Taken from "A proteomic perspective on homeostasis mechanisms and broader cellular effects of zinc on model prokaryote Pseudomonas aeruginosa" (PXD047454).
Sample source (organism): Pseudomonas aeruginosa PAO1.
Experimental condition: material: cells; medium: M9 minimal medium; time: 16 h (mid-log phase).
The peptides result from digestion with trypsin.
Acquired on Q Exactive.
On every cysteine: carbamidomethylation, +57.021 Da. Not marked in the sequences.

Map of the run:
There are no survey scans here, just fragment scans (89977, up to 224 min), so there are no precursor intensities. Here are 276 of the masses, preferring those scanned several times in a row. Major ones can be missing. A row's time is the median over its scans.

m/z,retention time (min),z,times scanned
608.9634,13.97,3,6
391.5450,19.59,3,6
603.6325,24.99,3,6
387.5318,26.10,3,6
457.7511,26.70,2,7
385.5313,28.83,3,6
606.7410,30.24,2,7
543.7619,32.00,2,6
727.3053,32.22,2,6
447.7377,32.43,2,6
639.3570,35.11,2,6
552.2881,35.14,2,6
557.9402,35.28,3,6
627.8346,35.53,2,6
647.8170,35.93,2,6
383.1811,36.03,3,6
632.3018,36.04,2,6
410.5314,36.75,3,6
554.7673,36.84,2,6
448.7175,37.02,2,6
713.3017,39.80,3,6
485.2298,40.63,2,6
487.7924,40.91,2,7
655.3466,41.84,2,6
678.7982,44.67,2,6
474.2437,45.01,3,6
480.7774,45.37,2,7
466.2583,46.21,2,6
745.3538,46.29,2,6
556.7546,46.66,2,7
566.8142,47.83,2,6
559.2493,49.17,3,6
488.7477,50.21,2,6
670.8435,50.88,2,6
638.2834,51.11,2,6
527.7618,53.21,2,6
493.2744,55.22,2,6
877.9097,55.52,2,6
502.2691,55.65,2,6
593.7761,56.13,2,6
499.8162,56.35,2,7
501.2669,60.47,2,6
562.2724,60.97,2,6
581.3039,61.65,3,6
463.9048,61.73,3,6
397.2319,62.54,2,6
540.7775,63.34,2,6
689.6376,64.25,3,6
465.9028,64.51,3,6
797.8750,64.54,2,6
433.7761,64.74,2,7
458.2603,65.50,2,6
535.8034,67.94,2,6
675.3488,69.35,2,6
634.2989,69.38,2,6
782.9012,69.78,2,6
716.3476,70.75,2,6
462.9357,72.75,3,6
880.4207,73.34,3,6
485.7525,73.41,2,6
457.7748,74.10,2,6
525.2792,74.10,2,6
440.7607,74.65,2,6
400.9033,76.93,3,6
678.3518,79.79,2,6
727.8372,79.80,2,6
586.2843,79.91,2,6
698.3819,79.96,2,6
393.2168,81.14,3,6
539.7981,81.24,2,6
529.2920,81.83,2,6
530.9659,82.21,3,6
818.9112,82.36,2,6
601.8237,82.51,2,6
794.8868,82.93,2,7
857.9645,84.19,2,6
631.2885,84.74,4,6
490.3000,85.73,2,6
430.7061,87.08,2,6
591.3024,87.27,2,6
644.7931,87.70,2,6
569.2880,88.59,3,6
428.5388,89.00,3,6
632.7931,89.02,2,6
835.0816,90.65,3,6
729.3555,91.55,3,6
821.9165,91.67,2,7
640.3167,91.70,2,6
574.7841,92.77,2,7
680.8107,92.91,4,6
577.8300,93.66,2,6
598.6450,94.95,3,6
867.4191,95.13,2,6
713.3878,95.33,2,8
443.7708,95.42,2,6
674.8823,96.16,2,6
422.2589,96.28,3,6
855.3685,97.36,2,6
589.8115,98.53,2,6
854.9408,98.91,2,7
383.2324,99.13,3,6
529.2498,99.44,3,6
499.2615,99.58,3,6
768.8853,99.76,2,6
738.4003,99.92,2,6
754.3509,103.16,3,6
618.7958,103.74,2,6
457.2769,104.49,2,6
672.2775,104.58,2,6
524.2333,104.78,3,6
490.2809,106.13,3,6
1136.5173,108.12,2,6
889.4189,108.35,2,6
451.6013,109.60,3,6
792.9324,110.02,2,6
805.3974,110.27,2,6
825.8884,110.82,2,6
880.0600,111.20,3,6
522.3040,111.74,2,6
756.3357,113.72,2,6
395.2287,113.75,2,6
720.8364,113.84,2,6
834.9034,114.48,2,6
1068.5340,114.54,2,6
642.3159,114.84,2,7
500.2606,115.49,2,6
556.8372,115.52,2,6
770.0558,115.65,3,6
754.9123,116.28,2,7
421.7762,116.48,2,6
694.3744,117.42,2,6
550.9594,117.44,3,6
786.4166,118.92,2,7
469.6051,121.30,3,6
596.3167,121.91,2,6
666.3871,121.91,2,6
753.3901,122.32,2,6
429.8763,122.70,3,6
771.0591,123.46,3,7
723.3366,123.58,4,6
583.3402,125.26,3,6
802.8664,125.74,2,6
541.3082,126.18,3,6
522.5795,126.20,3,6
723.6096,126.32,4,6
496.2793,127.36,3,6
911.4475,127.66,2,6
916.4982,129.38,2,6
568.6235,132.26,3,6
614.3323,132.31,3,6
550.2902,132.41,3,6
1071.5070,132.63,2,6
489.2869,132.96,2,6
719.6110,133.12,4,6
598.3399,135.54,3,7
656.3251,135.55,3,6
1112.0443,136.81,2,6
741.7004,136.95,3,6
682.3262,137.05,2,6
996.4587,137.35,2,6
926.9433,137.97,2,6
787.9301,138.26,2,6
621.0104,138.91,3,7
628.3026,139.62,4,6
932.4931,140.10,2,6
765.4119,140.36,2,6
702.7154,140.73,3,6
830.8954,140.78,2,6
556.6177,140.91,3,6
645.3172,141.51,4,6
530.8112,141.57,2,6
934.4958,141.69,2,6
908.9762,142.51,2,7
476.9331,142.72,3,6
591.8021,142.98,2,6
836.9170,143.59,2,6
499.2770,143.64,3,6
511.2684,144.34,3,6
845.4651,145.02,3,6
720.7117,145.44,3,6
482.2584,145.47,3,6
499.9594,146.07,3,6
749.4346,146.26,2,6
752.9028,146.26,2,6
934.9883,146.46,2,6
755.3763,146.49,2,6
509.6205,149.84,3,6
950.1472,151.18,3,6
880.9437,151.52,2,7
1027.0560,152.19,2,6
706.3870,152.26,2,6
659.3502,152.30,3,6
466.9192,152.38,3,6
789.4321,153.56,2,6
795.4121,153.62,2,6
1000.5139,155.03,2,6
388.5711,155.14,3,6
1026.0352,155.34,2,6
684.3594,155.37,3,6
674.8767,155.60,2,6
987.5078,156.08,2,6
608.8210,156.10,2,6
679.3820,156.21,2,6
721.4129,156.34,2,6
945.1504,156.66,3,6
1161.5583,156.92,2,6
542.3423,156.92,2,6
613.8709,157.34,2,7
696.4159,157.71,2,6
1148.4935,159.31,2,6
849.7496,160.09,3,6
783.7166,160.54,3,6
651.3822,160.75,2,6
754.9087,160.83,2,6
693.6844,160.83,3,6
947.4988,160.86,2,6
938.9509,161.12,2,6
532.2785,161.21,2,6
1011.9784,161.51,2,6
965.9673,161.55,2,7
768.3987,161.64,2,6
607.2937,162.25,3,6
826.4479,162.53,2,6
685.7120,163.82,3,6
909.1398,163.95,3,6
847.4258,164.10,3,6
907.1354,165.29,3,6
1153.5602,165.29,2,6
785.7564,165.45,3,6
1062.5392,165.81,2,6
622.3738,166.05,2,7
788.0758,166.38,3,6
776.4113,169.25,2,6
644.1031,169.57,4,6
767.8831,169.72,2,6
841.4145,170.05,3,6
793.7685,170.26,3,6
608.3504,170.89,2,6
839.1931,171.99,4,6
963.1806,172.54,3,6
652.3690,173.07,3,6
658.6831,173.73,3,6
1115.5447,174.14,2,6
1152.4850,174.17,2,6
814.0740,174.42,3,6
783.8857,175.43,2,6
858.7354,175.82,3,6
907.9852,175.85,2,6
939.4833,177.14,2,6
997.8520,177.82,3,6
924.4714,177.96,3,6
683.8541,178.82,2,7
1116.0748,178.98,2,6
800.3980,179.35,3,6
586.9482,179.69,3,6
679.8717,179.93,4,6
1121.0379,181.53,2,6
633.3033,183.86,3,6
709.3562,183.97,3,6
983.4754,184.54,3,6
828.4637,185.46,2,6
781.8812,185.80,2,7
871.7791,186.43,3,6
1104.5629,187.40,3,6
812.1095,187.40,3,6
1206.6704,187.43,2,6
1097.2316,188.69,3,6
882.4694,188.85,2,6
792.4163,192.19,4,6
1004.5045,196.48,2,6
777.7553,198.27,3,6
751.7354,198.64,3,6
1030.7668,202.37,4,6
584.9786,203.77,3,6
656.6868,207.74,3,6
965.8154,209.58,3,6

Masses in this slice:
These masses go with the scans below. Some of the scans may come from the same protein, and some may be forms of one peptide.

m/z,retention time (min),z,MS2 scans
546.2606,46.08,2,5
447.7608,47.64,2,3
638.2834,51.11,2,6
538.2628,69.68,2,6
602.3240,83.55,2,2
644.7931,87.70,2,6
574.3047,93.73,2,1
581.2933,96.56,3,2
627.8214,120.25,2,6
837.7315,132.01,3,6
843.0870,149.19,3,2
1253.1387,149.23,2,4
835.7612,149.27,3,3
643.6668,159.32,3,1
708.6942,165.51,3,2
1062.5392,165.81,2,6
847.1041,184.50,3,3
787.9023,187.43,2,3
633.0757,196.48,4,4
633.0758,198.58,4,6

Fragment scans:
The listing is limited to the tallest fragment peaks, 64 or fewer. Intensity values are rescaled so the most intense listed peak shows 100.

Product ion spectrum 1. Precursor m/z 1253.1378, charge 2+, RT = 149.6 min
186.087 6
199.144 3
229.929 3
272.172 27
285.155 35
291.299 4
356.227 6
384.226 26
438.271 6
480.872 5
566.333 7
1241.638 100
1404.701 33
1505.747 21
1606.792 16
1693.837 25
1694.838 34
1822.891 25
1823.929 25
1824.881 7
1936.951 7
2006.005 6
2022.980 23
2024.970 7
Rank 1: VGQVVSLESTTYPGTTEEELLPR [probable]
From: UDP-N-acetyl-D-glucosamine 6-dehydrogenase (wbpA, G3XD94)
Assigned peaks: y11 = 1241.64, b3 = 285.16, y15 isotope = 1694.84, y12 = 1404.70, y2 = 272.17, b4 = 384.23, y16 = 1822.89, y15 = 1693.84, y18 = 2022.98, y13 = 1505.75, y14 = 1606.79, a4 = 356.23, internal GQ = 186.09, internal VV = 199.14

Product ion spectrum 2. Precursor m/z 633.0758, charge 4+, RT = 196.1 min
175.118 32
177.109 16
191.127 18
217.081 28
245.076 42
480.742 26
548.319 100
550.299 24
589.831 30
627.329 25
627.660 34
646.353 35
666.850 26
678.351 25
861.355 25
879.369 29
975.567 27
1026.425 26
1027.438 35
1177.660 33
Rank 1: YREPDMSFVINTTDALKPYLR [probable]
From: UDP-N-acetyl-D-glucosamine 6-dehydrogenase (wbpA, G3XD94)
Assigned peaks: y4 = 548.32, y11 2+ = 646.35, y10 = 1177.66, y1 = 175.12, b7 = 879.37, internal TD = 217.08, y8 = 975.57, b8 = 1026.43, b7-H2O = 861.36

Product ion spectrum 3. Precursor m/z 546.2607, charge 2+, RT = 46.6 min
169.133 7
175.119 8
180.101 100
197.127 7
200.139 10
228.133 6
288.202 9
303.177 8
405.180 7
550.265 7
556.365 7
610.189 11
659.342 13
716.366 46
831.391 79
Rank 1: LM[+15.9949]DGLNEAGR [confident]
From: UDP-N-acetyl-D-glucosamine 6-dehydrogenase (wbpA, G3XD94)
Assigned peaks: y8 = 831.39, y7 = 716.37, y6 = 659.34, internal LN-CO = 200.14, y3 = 303.18, y1 = 175.12, b2-CH4SO = 197.13, internal LN = 228.13

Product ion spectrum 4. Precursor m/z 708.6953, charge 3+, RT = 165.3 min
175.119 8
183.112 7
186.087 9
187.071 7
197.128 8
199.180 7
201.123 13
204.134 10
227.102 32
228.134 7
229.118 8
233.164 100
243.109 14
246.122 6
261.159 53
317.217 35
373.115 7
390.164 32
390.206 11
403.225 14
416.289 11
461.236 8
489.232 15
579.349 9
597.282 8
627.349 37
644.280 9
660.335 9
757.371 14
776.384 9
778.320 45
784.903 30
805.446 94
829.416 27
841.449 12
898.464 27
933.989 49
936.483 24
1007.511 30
Rank 1: FIELSGEVNQAMPEYVLGK [confident]
From: UDP-N-acetyl-D-glucosamine 6-dehydrogenase (wbpA, G3XD94)
Assigned peaks: a2 = 233.16, y7 = 805.45, b2 = 261.16, y3 = 317.22, internal PEY = 390.16, internal PE = 227.10, y9 = 1007.51, y8 = 936.48, internal PEYV = 489.23, internal NQ = 243.11, y7 2+ = 403.23, internal LS = 201.12, y4 = 416.29, b3 = 390.21, y2 = 204.13, b7 = 776.38, y5 = 579.35, internal EV = 229.12, internal GE = 187.07, internal LS-H2O = 183.11

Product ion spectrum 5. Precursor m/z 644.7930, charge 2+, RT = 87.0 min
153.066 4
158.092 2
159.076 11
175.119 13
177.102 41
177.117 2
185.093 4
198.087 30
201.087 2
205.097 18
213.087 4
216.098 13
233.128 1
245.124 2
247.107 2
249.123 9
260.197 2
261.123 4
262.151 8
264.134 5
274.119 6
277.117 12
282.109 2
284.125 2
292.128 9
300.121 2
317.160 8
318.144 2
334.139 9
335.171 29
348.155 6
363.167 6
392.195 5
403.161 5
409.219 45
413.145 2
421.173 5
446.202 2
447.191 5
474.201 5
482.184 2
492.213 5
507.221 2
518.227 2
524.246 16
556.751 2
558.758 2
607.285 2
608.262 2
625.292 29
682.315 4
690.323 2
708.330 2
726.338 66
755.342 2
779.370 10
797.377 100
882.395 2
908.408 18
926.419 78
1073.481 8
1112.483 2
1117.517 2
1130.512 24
Rank 1: ASGFEATTDFSR [confident]
From: UDP-N-acetyl-D-glucosamine 6-dehydrogenase (wbpA, G3XD94)
Assigned peaks: y7 = 797.38, y8 = 926.42, y6 = 726.34, y3 = 409.22, internal GF-CO = 177.10, b3-H2O = 198.09, y5 = 625.29, a4 = 335.17, y10 = 1130.51, internal GF = 205.10, y8-H2O = 908.41, y4 = 524.25, y1 = 175.12, b3 = 216.10, internal FE = 277.12, b2 = 159.08, y7-H2O = 779.37, internal SGF = 292.13, internal FE-CO = 249.12, internal GFE = 334.14, y9 = 1073.48, y2 = 262.15, internal FEA = 348.16, b4 = 363.17, internal SGF-H2O = 274.12, b5 = 492.21, b5-H2O = 474.20, internal SGFE = 421.17, y3-NH3 = 392.20, y10-H2O 2+ = 556.75, y1-NH3 = 158.09, y6-H2O = 708.33, y2-NH3 = 245.12, internal EA = 201.09, y5-NH3 = 608.26, y5-H2O = 607.29, y4-NH3 = 507.22

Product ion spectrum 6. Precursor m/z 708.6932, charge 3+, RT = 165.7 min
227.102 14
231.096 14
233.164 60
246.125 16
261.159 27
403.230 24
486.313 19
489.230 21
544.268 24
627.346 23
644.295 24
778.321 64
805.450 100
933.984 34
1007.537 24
The same precursor as scan 4 and at about the same time. The peaks in common include that scan's b2, y7 and y7 2+.
Rank 1: FIELSGEVNQAMPEYVLGK [possible]
From: UDP-N-acetyl-D-glucosamine 6-dehydrogenase (wbpA, G3XD94), if the peptide is right
Assigned peaks: y7 = 805.45, a2 = 233.16, b2 = 261.16, y9 = 1007.54, y7 2+ = 403.23, internal PE = 227.10

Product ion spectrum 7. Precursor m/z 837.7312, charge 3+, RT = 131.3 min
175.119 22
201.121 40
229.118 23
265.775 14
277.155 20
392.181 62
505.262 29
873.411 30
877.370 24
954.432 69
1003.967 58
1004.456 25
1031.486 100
Rank 1: DIYLVYSPEREDPGNPNFETR [probable]
From: UDP-N-acetyl-D-glucosamine 6-dehydrogenase (wbpA, G3XD94)
Assigned peaks: y9 = 1031.49, y16 2+ = 954.43, b3 = 392.18, y17 2+ = 1003.97, a2 = 201.12, b4 = 505.26, b2 = 229.12, y1 = 175.12, internal IY = 277.16

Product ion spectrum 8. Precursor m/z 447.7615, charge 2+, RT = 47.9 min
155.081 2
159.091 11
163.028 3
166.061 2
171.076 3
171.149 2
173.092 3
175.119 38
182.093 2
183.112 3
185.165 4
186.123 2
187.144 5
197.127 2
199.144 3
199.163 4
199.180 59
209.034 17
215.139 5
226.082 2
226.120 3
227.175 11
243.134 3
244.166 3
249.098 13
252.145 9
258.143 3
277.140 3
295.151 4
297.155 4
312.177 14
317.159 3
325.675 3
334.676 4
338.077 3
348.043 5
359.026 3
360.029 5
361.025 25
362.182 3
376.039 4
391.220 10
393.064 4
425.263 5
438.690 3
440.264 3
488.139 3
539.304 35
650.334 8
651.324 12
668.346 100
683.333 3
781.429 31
Rank 1: LLENIHR [confident]
From: UDP-N-acetyl-D-glucosamine 6-dehydrogenase (wbpA, G3XD94)
Assigned peaks: y5 = 668.35, a2 = 199.18, y1 = 175.12, y4 = 539.30, y6 = 781.43, y2 = 312.18, y5-NH3 = 651.32, b2 = 227.18, y6 2+ = 391.22, y5-H2O = 650.33, internal LE-CO = 215.14, y3 = 425.26, y2-NH3 = 295.15, y5 2+ = 334.68, internal LE = 243.13, y5-H2O 2+ = 325.68

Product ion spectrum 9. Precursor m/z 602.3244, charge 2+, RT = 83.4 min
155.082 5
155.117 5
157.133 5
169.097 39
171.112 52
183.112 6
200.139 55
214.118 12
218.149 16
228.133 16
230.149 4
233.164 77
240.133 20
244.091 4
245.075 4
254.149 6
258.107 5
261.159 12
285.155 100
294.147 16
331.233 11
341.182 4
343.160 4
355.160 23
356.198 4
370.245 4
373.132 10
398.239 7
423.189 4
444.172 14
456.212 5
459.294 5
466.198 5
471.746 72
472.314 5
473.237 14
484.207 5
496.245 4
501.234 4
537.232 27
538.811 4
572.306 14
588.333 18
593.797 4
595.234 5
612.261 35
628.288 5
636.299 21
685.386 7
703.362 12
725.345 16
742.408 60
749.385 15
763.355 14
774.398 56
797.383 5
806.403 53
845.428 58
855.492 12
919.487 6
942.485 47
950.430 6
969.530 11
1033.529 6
Rank 1: AVNIGLVNEM[+15.9949]K [confident]
From: UDP-N-acetyl-D-glucosamine 6-dehydrogenase (wbpA, G3XD94)
Assigned peaks: b3 = 285.16, y7-CH4SO = 742.41, y7 = 806.40, b2 = 171.11, y4 = 537.23, y5 = 636.30, y2 = 294.15, y6 = 749.39, y5-CH4SO = 572.31, y4-CH4SO = 473.24, y8-CH4SO = 855.49, y9-CH4SO = 969.53, y6-CH4SO = 685.39, b4 = 398.24, y8 = 919.49, y9 = 1033.53, internal VNE = 343.16, a4 = 370.25, y2-CH4SO = 230.15, y3 = 423.19
Further peaks fit a co-eluting peptide: FLPAADEQIAK, charge 2, m/z 601.82; its peaks: y2 = 218.15, b2 = 261.16, y3 = 331.23, y4 = 459.29, y5 = 588.33, y6 = 703.36, y7 = 774.40, y8 = 845.43, y9 = 942.49

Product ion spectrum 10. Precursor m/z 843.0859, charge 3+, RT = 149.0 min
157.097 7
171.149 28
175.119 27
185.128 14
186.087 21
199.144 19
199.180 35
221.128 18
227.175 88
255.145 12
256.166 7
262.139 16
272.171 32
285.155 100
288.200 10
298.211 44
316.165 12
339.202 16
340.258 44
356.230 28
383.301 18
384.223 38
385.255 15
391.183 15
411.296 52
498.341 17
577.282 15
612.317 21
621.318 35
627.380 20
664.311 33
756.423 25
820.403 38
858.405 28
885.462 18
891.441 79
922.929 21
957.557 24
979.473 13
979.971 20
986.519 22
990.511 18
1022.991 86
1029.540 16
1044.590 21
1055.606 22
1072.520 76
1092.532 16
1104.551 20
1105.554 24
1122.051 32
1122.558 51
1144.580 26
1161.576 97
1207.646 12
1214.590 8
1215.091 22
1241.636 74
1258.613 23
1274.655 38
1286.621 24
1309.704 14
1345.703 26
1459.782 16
Relative to scan 1, the neutral mass is about 21.97 Da heavier. Recurring here: that scan's b3, b4, y2 and y11.
Rank 1: VGQVVSLESTTYPGTTEEELLPR plus a sodium ion in place of a proton (+21.982 Da), site not determined [probable]
From: UDP-N-acetyl-D-glucosamine 6-dehydrogenase (wbpA, G3XD94)
Assigned peaks: b3 = 285.16, internal LL = 227.18, y18 2+ = 1022.99, y19 2+ = 1072.52, y11 = 1241.64, y20 2+ isotope = 1122.56, b4 = 384.22, y11 2+ = 621.32, internal LL-CO = 199.18, y2 = 272.17, y20 2+ = 1122.05, internal VV-CO = 171.15, a4 = 356.23, y1 = 175.12, y10 = 1144.58, y6 = 756.42, b11-H2O = 1105.55, b12 = 1286.62, y8 = 986.52, y16 2+ = 922.93, internal GQ = 186.09, y11-H2O 2+ = 612.32, y17 2+ isotope = 979.97, y5 = 627.38, internal VV = 199.14, y7 = 885.46, y4 = 498.34, y3 = 385.26, y17 2+ = 979.47, y2-NH3 = 255.15, y22 2+ = 1214.59, b2 = 157.10

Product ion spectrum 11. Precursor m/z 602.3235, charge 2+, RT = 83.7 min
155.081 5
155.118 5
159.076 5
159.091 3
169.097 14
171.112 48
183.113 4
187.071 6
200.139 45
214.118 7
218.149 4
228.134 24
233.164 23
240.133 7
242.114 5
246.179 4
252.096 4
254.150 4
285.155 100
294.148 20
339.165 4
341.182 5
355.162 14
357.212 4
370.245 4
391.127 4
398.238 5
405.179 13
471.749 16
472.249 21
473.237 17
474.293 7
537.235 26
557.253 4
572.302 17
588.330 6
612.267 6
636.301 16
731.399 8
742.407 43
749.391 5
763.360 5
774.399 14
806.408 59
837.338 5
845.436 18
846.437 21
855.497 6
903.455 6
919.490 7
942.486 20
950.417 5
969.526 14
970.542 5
The same precursor as scan 9 and at about the same time. Shared peaks include that scan's b3, b4, y2, y4, y5, y6, y7 and y8.
Rank 1: AVNIGLVNEM[+15.9949]K [confident]
From: UDP-N-acetyl-D-glucosamine 6-dehydrogenase (wbpA, G3XD94)
Assigned peaks: b3 = 285.16, y7 = 806.41, b2 = 171.11, y7-CH4SO = 742.41, y4 = 537.24, y2 = 294.15, y5-CH4SO = 572.30, y4-CH4SO = 473.24, y5 = 636.30, y3-H2O = 405.18, y8 = 919.49, y8-CH4SO = 855.50, y6 = 749.39, b4 = 398.24, internal NEM[+15.9949] = 391.13, a4 = 370.25
Further peaks fit a co-eluting peptide: FLPAADEQIAK, charge 2, m/z 601.82; its peaks: y2 = 218.15, y5 = 588.33, y7 = 774.40, y8 = 845.44, y9 = 942.49

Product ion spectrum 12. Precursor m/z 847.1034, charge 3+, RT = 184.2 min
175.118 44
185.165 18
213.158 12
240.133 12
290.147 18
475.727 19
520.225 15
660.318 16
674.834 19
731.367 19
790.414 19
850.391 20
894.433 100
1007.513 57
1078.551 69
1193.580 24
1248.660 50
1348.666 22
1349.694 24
Rank 1: VIGGHTPQCLEVGIALYEQAIDR [confident]
From: UDP-N-acetyl-D-glucosamine 6-dehydrogenase (wbpA, G3XD94)
Assigned peaks: y7 = 894.43, y9 = 1078.55, y8 = 1007.51, y11 = 1248.66, y1 = 175.12, b13 = 1348.67, b8 = 790.41, y6 = 731.37, b9 2+ = 475.73, b13 2+ = 674.83, a2 = 185.17, y2 = 290.15, b2 = 213.16

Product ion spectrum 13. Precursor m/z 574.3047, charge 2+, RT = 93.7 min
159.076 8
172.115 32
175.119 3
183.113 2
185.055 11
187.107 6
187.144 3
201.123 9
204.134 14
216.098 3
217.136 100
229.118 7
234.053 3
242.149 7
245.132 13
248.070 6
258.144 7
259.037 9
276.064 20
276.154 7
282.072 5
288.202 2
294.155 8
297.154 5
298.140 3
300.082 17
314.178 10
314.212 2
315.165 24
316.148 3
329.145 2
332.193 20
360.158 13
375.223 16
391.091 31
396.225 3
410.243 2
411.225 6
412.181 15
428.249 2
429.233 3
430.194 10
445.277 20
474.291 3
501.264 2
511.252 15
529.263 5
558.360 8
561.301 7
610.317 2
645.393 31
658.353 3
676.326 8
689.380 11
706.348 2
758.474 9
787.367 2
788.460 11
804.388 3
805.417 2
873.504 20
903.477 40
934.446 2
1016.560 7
Rank 1: MIDVNTVVEK [confident]
From: UDP-N-acetyl-D-glucosamine 6-dehydrogenase (wbpA, G3XD94)
Assigned peaks: a2 = 217.14, y8 = 903.48, internal VNT = 315.17, y3 = 375.22, b3 = 360.16, b2 = 245.13, y6 = 689.38, internal DVNT = 430.19, y2 = 276.15, y9 = 1016.56, y2-H2O = 258.14, internal VNT-H2O = 297.15, y4 = 474.29, internal TVVE = 429.23, internal DVN = 329.15
Further peaks fit a co-eluting peptide: DCDLSIIQGK, charge 2, m/z 574.78; its peaks: y2 = 204.13, b2 = 276.06, y3 = 332.19, b3 = 391.09, y4 = 445.28, y5 = 558.36, y6 = 645.39, y7 = 758.47, y8 = 873.50

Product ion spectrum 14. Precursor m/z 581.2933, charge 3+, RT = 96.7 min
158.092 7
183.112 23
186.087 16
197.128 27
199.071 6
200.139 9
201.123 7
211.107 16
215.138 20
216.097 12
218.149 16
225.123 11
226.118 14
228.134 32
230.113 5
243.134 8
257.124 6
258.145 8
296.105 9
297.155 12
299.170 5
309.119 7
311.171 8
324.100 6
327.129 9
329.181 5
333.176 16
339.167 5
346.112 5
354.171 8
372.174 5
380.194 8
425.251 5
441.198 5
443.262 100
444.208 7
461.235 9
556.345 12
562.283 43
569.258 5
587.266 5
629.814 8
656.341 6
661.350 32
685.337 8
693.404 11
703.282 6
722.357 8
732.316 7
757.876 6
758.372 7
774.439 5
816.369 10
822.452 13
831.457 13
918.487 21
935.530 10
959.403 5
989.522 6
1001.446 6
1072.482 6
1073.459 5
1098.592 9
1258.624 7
Rank 1: LNAGQCYIEHIPQAK [confident]
From: UDP-N-acetyl-D-glucosamine 6-dehydrogenase (wbpA, G3XD94)
Assigned peaks: y4 = 443.26, b2 = 228.13, b2-NH3 = 211.11, internal NA = 186.09, y2 = 218.15, internal PQ = 226.12, y7 = 822.45, y5 = 556.35, internal PQA = 297.16, y6 = 693.40, y8 = 935.53, internal CY-CO = 296.11, y9 = 1098.59, a2 = 200.14, y12 2+ = 722.36, y10 2+ = 629.81, internal IEH = 380.19, y11-NH3 2+ = 685.34, y13 2+ isotope = 758.37, y10 = 1258.62, y2-NH3 = 201.12, internal NA-CO = 158.09, y13 2+ = 757.88, internal AGQ = 257.12, internal CY = 324.10, b4-NH3 = 339.17, y3-NH3 = 329.18, y4-H2O = 425.25, b3 = 299.17
Further peaks fit a co-eluting peptide: EIESQYASGLVTQGEK, charge 3, m/z 580.29; its peaks: b2 = 243.13, y3 = 333.18, b3 = 372.17, y4 = 461.24, y5 = 562.28, b5 = 587.27, y6 = 661.35, y7 = 774.44, y8 = 831.46, y9 = 918.49, y10 = 989.52

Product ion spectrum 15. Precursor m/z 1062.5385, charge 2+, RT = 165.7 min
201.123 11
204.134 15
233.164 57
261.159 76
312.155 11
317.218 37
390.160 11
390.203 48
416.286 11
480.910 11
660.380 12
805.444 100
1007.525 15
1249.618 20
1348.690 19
Same neutral mass as scan 4, at another charge and at about the same time. Recurring here: that scan's b2, b3, y2, y3, y4, y7 and y9.
Rank 1: FIELSGEVNQAMPEYVLGK [confident]
From: UDP-N-acetyl-D-glucosamine 6-dehydrogenase (wbpA, G3XD94)
Assigned peaks: y7 = 805.44, b2 = 261.16, a2 = 233.16, b3 = 390.20, y3 = 317.22, y11 = 1249.62, y12 = 1348.69, y2 = 204.13, y9 = 1007.53, internal LS = 201.12, y4 = 416.29

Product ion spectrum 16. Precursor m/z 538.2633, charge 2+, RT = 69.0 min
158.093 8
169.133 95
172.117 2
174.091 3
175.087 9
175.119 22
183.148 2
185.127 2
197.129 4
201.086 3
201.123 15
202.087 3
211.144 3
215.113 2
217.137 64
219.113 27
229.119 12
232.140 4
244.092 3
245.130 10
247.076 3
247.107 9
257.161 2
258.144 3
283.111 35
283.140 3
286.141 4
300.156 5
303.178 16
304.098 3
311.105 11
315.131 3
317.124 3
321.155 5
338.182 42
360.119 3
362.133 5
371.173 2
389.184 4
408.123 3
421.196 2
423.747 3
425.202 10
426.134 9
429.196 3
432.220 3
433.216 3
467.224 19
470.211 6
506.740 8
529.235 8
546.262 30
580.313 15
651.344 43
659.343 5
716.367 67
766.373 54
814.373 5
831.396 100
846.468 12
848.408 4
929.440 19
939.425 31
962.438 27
Compared with scan 3, the neutral mass is about 15.99 Da lighter. The peaks in common include scan 3's y1, y3, y6, y7 and y8.
Rank 1: LMDGLNEAGR [confident]
From: UDP-N-acetyl-D-glucosamine 6-dehydrogenase (wbpA, G3XD94)
Assigned peaks: y8 = 831.40, y7 = 716.37, a2 = 217.14, y5 = 546.26, y9 = 962.44, y1 = 175.12, y3 = 303.18, b2 = 245.13, y1-NH3 = 158.09, y5-NH3 = 529.24, y8-NH3 = 814.37, y6 = 659.34, internal DGL = 286.14, y2 = 232.14, internal MDG = 304.10, internal NEA = 315.13, y4 = 432.22, y2-NH3 = 215.11
Further peaks fit a co-eluting peptide: M[+15.9949]YDAIEYR, charge 2, m/z 538.74; its peaks: b2 = 311.11, y2 = 338.18, b3 = 426.13, y3 = 467.22, y5 = 651.34, y6 = 766.37, y7 = 929.44

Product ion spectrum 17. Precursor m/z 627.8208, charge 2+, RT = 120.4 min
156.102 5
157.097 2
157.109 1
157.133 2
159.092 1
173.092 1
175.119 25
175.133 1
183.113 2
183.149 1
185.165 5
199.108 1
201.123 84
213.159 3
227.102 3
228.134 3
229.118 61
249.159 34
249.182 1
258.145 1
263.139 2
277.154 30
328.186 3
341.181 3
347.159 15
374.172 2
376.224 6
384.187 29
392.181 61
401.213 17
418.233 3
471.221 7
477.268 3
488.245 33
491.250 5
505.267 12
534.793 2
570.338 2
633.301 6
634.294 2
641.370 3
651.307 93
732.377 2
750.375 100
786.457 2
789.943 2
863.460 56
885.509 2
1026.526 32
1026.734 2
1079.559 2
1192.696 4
Against scan 7, this peptide measures about 1256.54 Da lighter. The peaks in common include scan 7's b2, b3, b4 and y1.
Rank 1: DIYLVYSPER [confident]
From: UDP-N-acetyl-D-glucosamine 6-dehydrogenase (wbpA, G3XD94)
Assigned peaks: y6 = 750.38, y5 = 651.31, a2 = 201.12, b3 = 392.18, b2 = 229.12, y7 = 863.46, internal IY-CO = 249.16, y4 = 488.25, y8 = 1026.53, internal IY = 277.15, y3-NH3 = 384.19, y1 = 175.12, y3 = 401.21, b4 = 505.27, y4-NH3 = 471.22, internal YLV = 376.22, y5-H2O = 633.30, internal LV-CO = 185.17, internal PE = 227.10, internal LV = 213.16, a4 = 477.27, b3-H2O = 374.17, internal VY = 263.14, internal PE-CO = 199.11, y1-H2O = 157.11

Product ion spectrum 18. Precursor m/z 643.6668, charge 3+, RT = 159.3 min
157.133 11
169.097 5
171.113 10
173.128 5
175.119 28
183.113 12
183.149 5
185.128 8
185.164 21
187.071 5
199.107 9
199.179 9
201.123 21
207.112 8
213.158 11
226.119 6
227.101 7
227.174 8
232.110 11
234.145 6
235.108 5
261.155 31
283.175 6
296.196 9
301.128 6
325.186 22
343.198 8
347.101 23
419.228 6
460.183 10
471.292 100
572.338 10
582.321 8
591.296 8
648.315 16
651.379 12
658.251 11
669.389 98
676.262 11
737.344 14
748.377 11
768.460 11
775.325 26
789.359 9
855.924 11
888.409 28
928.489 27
Rank 1: VSECDALILCVPTPLNK [confident]
From: UDP-N-acetyl-D-glucosamine 6-dehydrogenase (wbpA, G3XD94)
Assigned peaks: y4 = 471.29, y6 = 669.39, y2 = 261.16, b8 = 888.41, y8 = 928.49, b7 = 775.33, internal CDA = 347.10, internal PLN = 325.19, y6-H2O = 651.38, internal AL-CO = 157.13, y7 = 768.46, y5 = 572.34, internal PT-CO = 171.11, internal CDAL = 460.18, internal PT = 199.11, internal LI-CO = 199.18, internal AL = 185.13, internal LI = 227.17, internal DA = 187.07, b2-H2O = 169.10

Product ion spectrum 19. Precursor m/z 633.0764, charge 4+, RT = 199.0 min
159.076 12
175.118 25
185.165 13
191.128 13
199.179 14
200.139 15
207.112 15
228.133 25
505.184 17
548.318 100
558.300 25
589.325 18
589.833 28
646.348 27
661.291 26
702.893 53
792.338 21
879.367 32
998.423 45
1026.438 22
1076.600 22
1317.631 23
The same precursor as scan 2, but 3 min later. Shared peaks include that scan's b7, b8, y1, y4 and y11 2+.
Rank 1: YREPDMSFVINTTDALKPYLR [confident]
From: UDP-N-acetyl-D-glucosamine 6-dehydrogenase (wbpA, G3XD94)
Assigned peaks: y4 = 548.32, y12 2+ = 702.89, b7 = 879.37, y11 2+ = 646.35, b5 = 661.29, internal IN = 228.13, y1 = 175.12, b8 = 1026.44, y9 = 1076.60, b6 = 792.34, y10 2+ = 589.33, internal IN-CO = 200.14

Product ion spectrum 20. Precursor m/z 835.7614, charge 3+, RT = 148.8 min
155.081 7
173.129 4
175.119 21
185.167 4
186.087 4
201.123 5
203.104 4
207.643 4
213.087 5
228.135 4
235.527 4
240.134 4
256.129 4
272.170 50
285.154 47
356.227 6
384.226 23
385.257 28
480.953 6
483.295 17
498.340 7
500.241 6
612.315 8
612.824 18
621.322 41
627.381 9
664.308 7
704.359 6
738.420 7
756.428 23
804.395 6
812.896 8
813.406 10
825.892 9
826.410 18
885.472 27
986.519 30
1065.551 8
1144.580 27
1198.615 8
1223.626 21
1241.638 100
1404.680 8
Same neutral mass as scan 1, at another charge. Shared peaks include that scan's b3, b4, y2, y11 and y12.
Rank 1: VGQVVSLESTTYPGTTEEELLPR [confident]
From: UDP-N-acetyl-D-glucosamine 6-dehydrogenase (wbpA, G3XD94)
Assigned peaks: y11 = 1241.64, y2 = 272.17, b3 = 285.15, y11 2+ = 621.32, y8 = 986.52, y3 = 385.26, y7 = 885.47, y10 = 1144.58, b4 = 384.23, y6 = 756.43, y1 = 175.12, y11-H2O = 1223.63, b5 = 483.30, y5 = 627.38, y11-H2O 2+ = 612.32, y12 = 1404.68, y4 = 498.34, internal PG = 155.08, y6-H2O = 738.42, a4 = 356.23, internal SL = 201.12, internal QV = 228.14, internal SL-CO = 173.13, internal PGT = 256.13, internal TT = 203.10, internal GQ = 186.09

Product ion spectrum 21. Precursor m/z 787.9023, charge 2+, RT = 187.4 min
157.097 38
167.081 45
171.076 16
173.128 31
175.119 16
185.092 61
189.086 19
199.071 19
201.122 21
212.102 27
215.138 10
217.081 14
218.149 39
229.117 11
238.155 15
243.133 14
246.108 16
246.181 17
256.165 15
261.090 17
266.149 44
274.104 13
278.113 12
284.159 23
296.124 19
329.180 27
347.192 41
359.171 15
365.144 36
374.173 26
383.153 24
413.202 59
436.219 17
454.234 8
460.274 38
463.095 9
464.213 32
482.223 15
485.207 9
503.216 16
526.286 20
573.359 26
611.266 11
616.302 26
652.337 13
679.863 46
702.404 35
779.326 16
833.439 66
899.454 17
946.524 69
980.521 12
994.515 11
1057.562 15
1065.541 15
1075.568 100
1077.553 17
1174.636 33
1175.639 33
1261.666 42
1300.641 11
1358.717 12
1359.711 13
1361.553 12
Rank 1: ESPSVEIMELIEAK [confident]
From: UDP-N-acetyl-D-glucosamine 6-dehydrogenase (wbpA, G3XD94)
Assigned peaks: y9 = 1075.57, y8 = 946.52, y7 = 833.44, internal SP = 185.09, internal PSVE = 413.20, y12 2+ = 679.86, internal SP-H2O = 167.08, internal PSV-H2O = 266.15, y11 = 1261.67, y3 = 347.19, y2 = 218.15, y4 = 460.27, internal SP-CO = 157.10, y6 = 702.40, y10 isotope = 1175.64, y10 = 1174.64, y3-H2O = 329.18, y5 = 573.36, internal EIM = 374.17, b4-H2O = 383.15, internal PSV = 284.16, y2-NH3 = 201.12, internal PSVEI = 526.29, b3-H2O = 296.12, a2 = 189.09, b2-H2O = 199.07, internal ME = 261.09, internal EIME = 503.22, y9-H2O = 1057.56, b5-H2O = 482.22, b2 = 217.08, internal EI = 243.13, y12 isotope = 1359.71, y12 = 1358.72, internal VE = 229.12, b6-H2O = 611.27, internal EI-CO = 215.14

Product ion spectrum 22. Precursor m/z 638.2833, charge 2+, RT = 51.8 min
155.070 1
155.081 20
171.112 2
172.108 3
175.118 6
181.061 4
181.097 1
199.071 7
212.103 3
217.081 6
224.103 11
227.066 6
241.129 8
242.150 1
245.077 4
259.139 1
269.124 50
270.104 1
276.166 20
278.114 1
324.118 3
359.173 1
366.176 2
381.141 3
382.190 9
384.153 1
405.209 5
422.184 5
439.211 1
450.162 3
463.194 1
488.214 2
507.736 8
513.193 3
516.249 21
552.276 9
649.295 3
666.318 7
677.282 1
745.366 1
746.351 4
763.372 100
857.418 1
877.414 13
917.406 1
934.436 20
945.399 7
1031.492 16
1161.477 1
Rank 1: EDPGNPNFETR [confident]
From: UDP-N-acetyl-D-glucosamine 6-dehydrogenase (wbpA, G3XD94)
Assigned peaks: y6 = 763.37, internal PGN = 269.12, y9 2+ = 516.25, y8 = 934.44, y2 = 276.17, internal PG = 155.08, y9 = 1031.49, y7 = 877.41, y6 2+ = 382.19, y4 = 552.28, y9-NH3 2+ = 507.74, y5 = 666.32, b2-H2O = 227.07, y1 = 175.12, a2 = 217.08, y3 = 405.21, y6-NH3 = 746.35, b2 = 245.08, internal NP = 212.10, b3-H2O = 324.12, y5-NH3 = 649.30, b4-H2O = 381.14, b5 = 513.19, internal PNFE = 488.21, internal PGNP = 366.18, y7 2+ = 439.21, y2-NH3 = 259.14, y6-H2O = 745.37, internal PNF = 359.17, internal DPGN = 384.15, y8-NH3 = 917.41

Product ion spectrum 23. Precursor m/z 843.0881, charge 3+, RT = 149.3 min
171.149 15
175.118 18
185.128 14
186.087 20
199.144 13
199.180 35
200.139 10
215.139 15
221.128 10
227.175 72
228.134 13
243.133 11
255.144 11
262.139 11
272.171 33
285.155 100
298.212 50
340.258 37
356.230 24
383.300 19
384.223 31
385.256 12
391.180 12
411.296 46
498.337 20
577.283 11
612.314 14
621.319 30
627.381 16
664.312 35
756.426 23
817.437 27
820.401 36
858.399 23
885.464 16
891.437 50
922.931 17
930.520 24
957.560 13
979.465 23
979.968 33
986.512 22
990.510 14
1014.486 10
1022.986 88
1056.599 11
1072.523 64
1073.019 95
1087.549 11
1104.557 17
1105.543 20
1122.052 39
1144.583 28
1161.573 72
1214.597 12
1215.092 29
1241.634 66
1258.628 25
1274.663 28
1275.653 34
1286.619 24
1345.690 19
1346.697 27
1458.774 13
The same precursor as scan 10 and at about the same time. Shared peaks include scan 10's y11, y11 2+, y16 2+, y17 2+, y18 2+, y19 2+, y20 2+ and y22 2+.
Rank 1: VGQVVSLESTTYPGTTEEELLPR, carrying a sodium ion in place of a proton (+21.982 Da) at an undetermined site [probable]
From: UDP-N-acetyl-D-glucosamine 6-dehydrogenase (wbpA, G3XD94)
Assigned peaks: b3 = 285.16, y19 2+ isotope = 1073.02, y18 2+ = 1022.99, internal LL = 227.18, y11 = 1241.63, y19 2+ = 1072.52, y20 2+ = 1122.05, internal LL-CO = 199.18, y2 = 272.17, y17 2+ isotope = 979.97, b4 = 384.22, y11 2+ = 621.32, y22 2+ isotope = 1215.09, y10 = 1144.58, a12 = 1258.63, b12 = 1286.62, a4 = 356.23, y17 2+ = 979.47, y6 = 756.43, y8 = 986.51, b11-H2O = 1105.54, y4 = 498.34, internal GQ = 186.09, y1 = 175.12, y16 2+ = 922.93, y7 = 885.46, y5 = 627.38, internal EL-CO = 215.14, internal VV-CO = 171.15, y11-H2O 2+ = 612.31, internal VV = 199.14, internal QV = 228.13, y3 = 385.26, y22 2+ = 1214.60, internal EL = 243.13, y2-NH3 = 255.14, y9 = 1087.55, internal QV-CO = 200.14

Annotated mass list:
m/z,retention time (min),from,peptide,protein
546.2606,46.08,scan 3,LM[+15.9949]DGLNEAGR,wbpA
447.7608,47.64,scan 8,LLENIHR,wbpA
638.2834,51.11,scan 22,EDPGNPNFETR,wbpA
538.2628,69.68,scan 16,LMDGLNEAGR,wbpA
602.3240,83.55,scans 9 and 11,AVNIGLVNEM[+15.9949]K,wbpA
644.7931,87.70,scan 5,ASGFEATTDFSR,wbpA
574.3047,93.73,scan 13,MIDVNTVVEK,wbpA
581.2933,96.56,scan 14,LNAGQCYIEHIPQAK,wbpA
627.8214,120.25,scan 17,DIYLVYSPER,wbpA
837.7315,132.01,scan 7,DIYLVYSPEREDPGNPNFETR,wbpA
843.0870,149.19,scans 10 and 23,"VGQVVSLESTTYPGTTEEELLPR and a sodium ion in place of a proton (+21.982 Da), position not fixed by the fragments",wbpA
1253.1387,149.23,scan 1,VGQVVSLESTTYPGTTEEELLPR,wbpA
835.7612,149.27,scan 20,VGQVVSLESTTYPGTTEEELLPR,wbpA
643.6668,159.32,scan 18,VSECDALILCVPTPLNK,wbpA
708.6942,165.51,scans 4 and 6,FIELSGEVNQAMPEYVLGK,wbpA
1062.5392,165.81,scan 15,FIELSGEVNQAMPEYVLGK,wbpA
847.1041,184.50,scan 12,VIGGHTPQCLEVGIALYEQAIDR,wbpA
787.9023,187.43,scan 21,ESPSVEIMELIEAK,wbpA
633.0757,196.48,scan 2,YREPDMSFVINTTDALKPYLR,wbpA
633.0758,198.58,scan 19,YREPDMSFVINTTDALKPYLR,wbpA

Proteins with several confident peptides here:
- Scans 1, 2, 3, 4, 5, 7, 8, 9, 10, 11, 12, 13, 14, 15, 16, 17, 18, 19, 20, 21, 22 and 23: 15 peptides of UDP-N-acetyl-D-glucosamine 6-dehydrogenase (wbpA, G3XD94). These scans cover residues 1-10, 54-68, 74-146, 157-177, 182-204, 219-236, 294-322 and 345-358 of its 436 residues. Scan 6 may belong here too.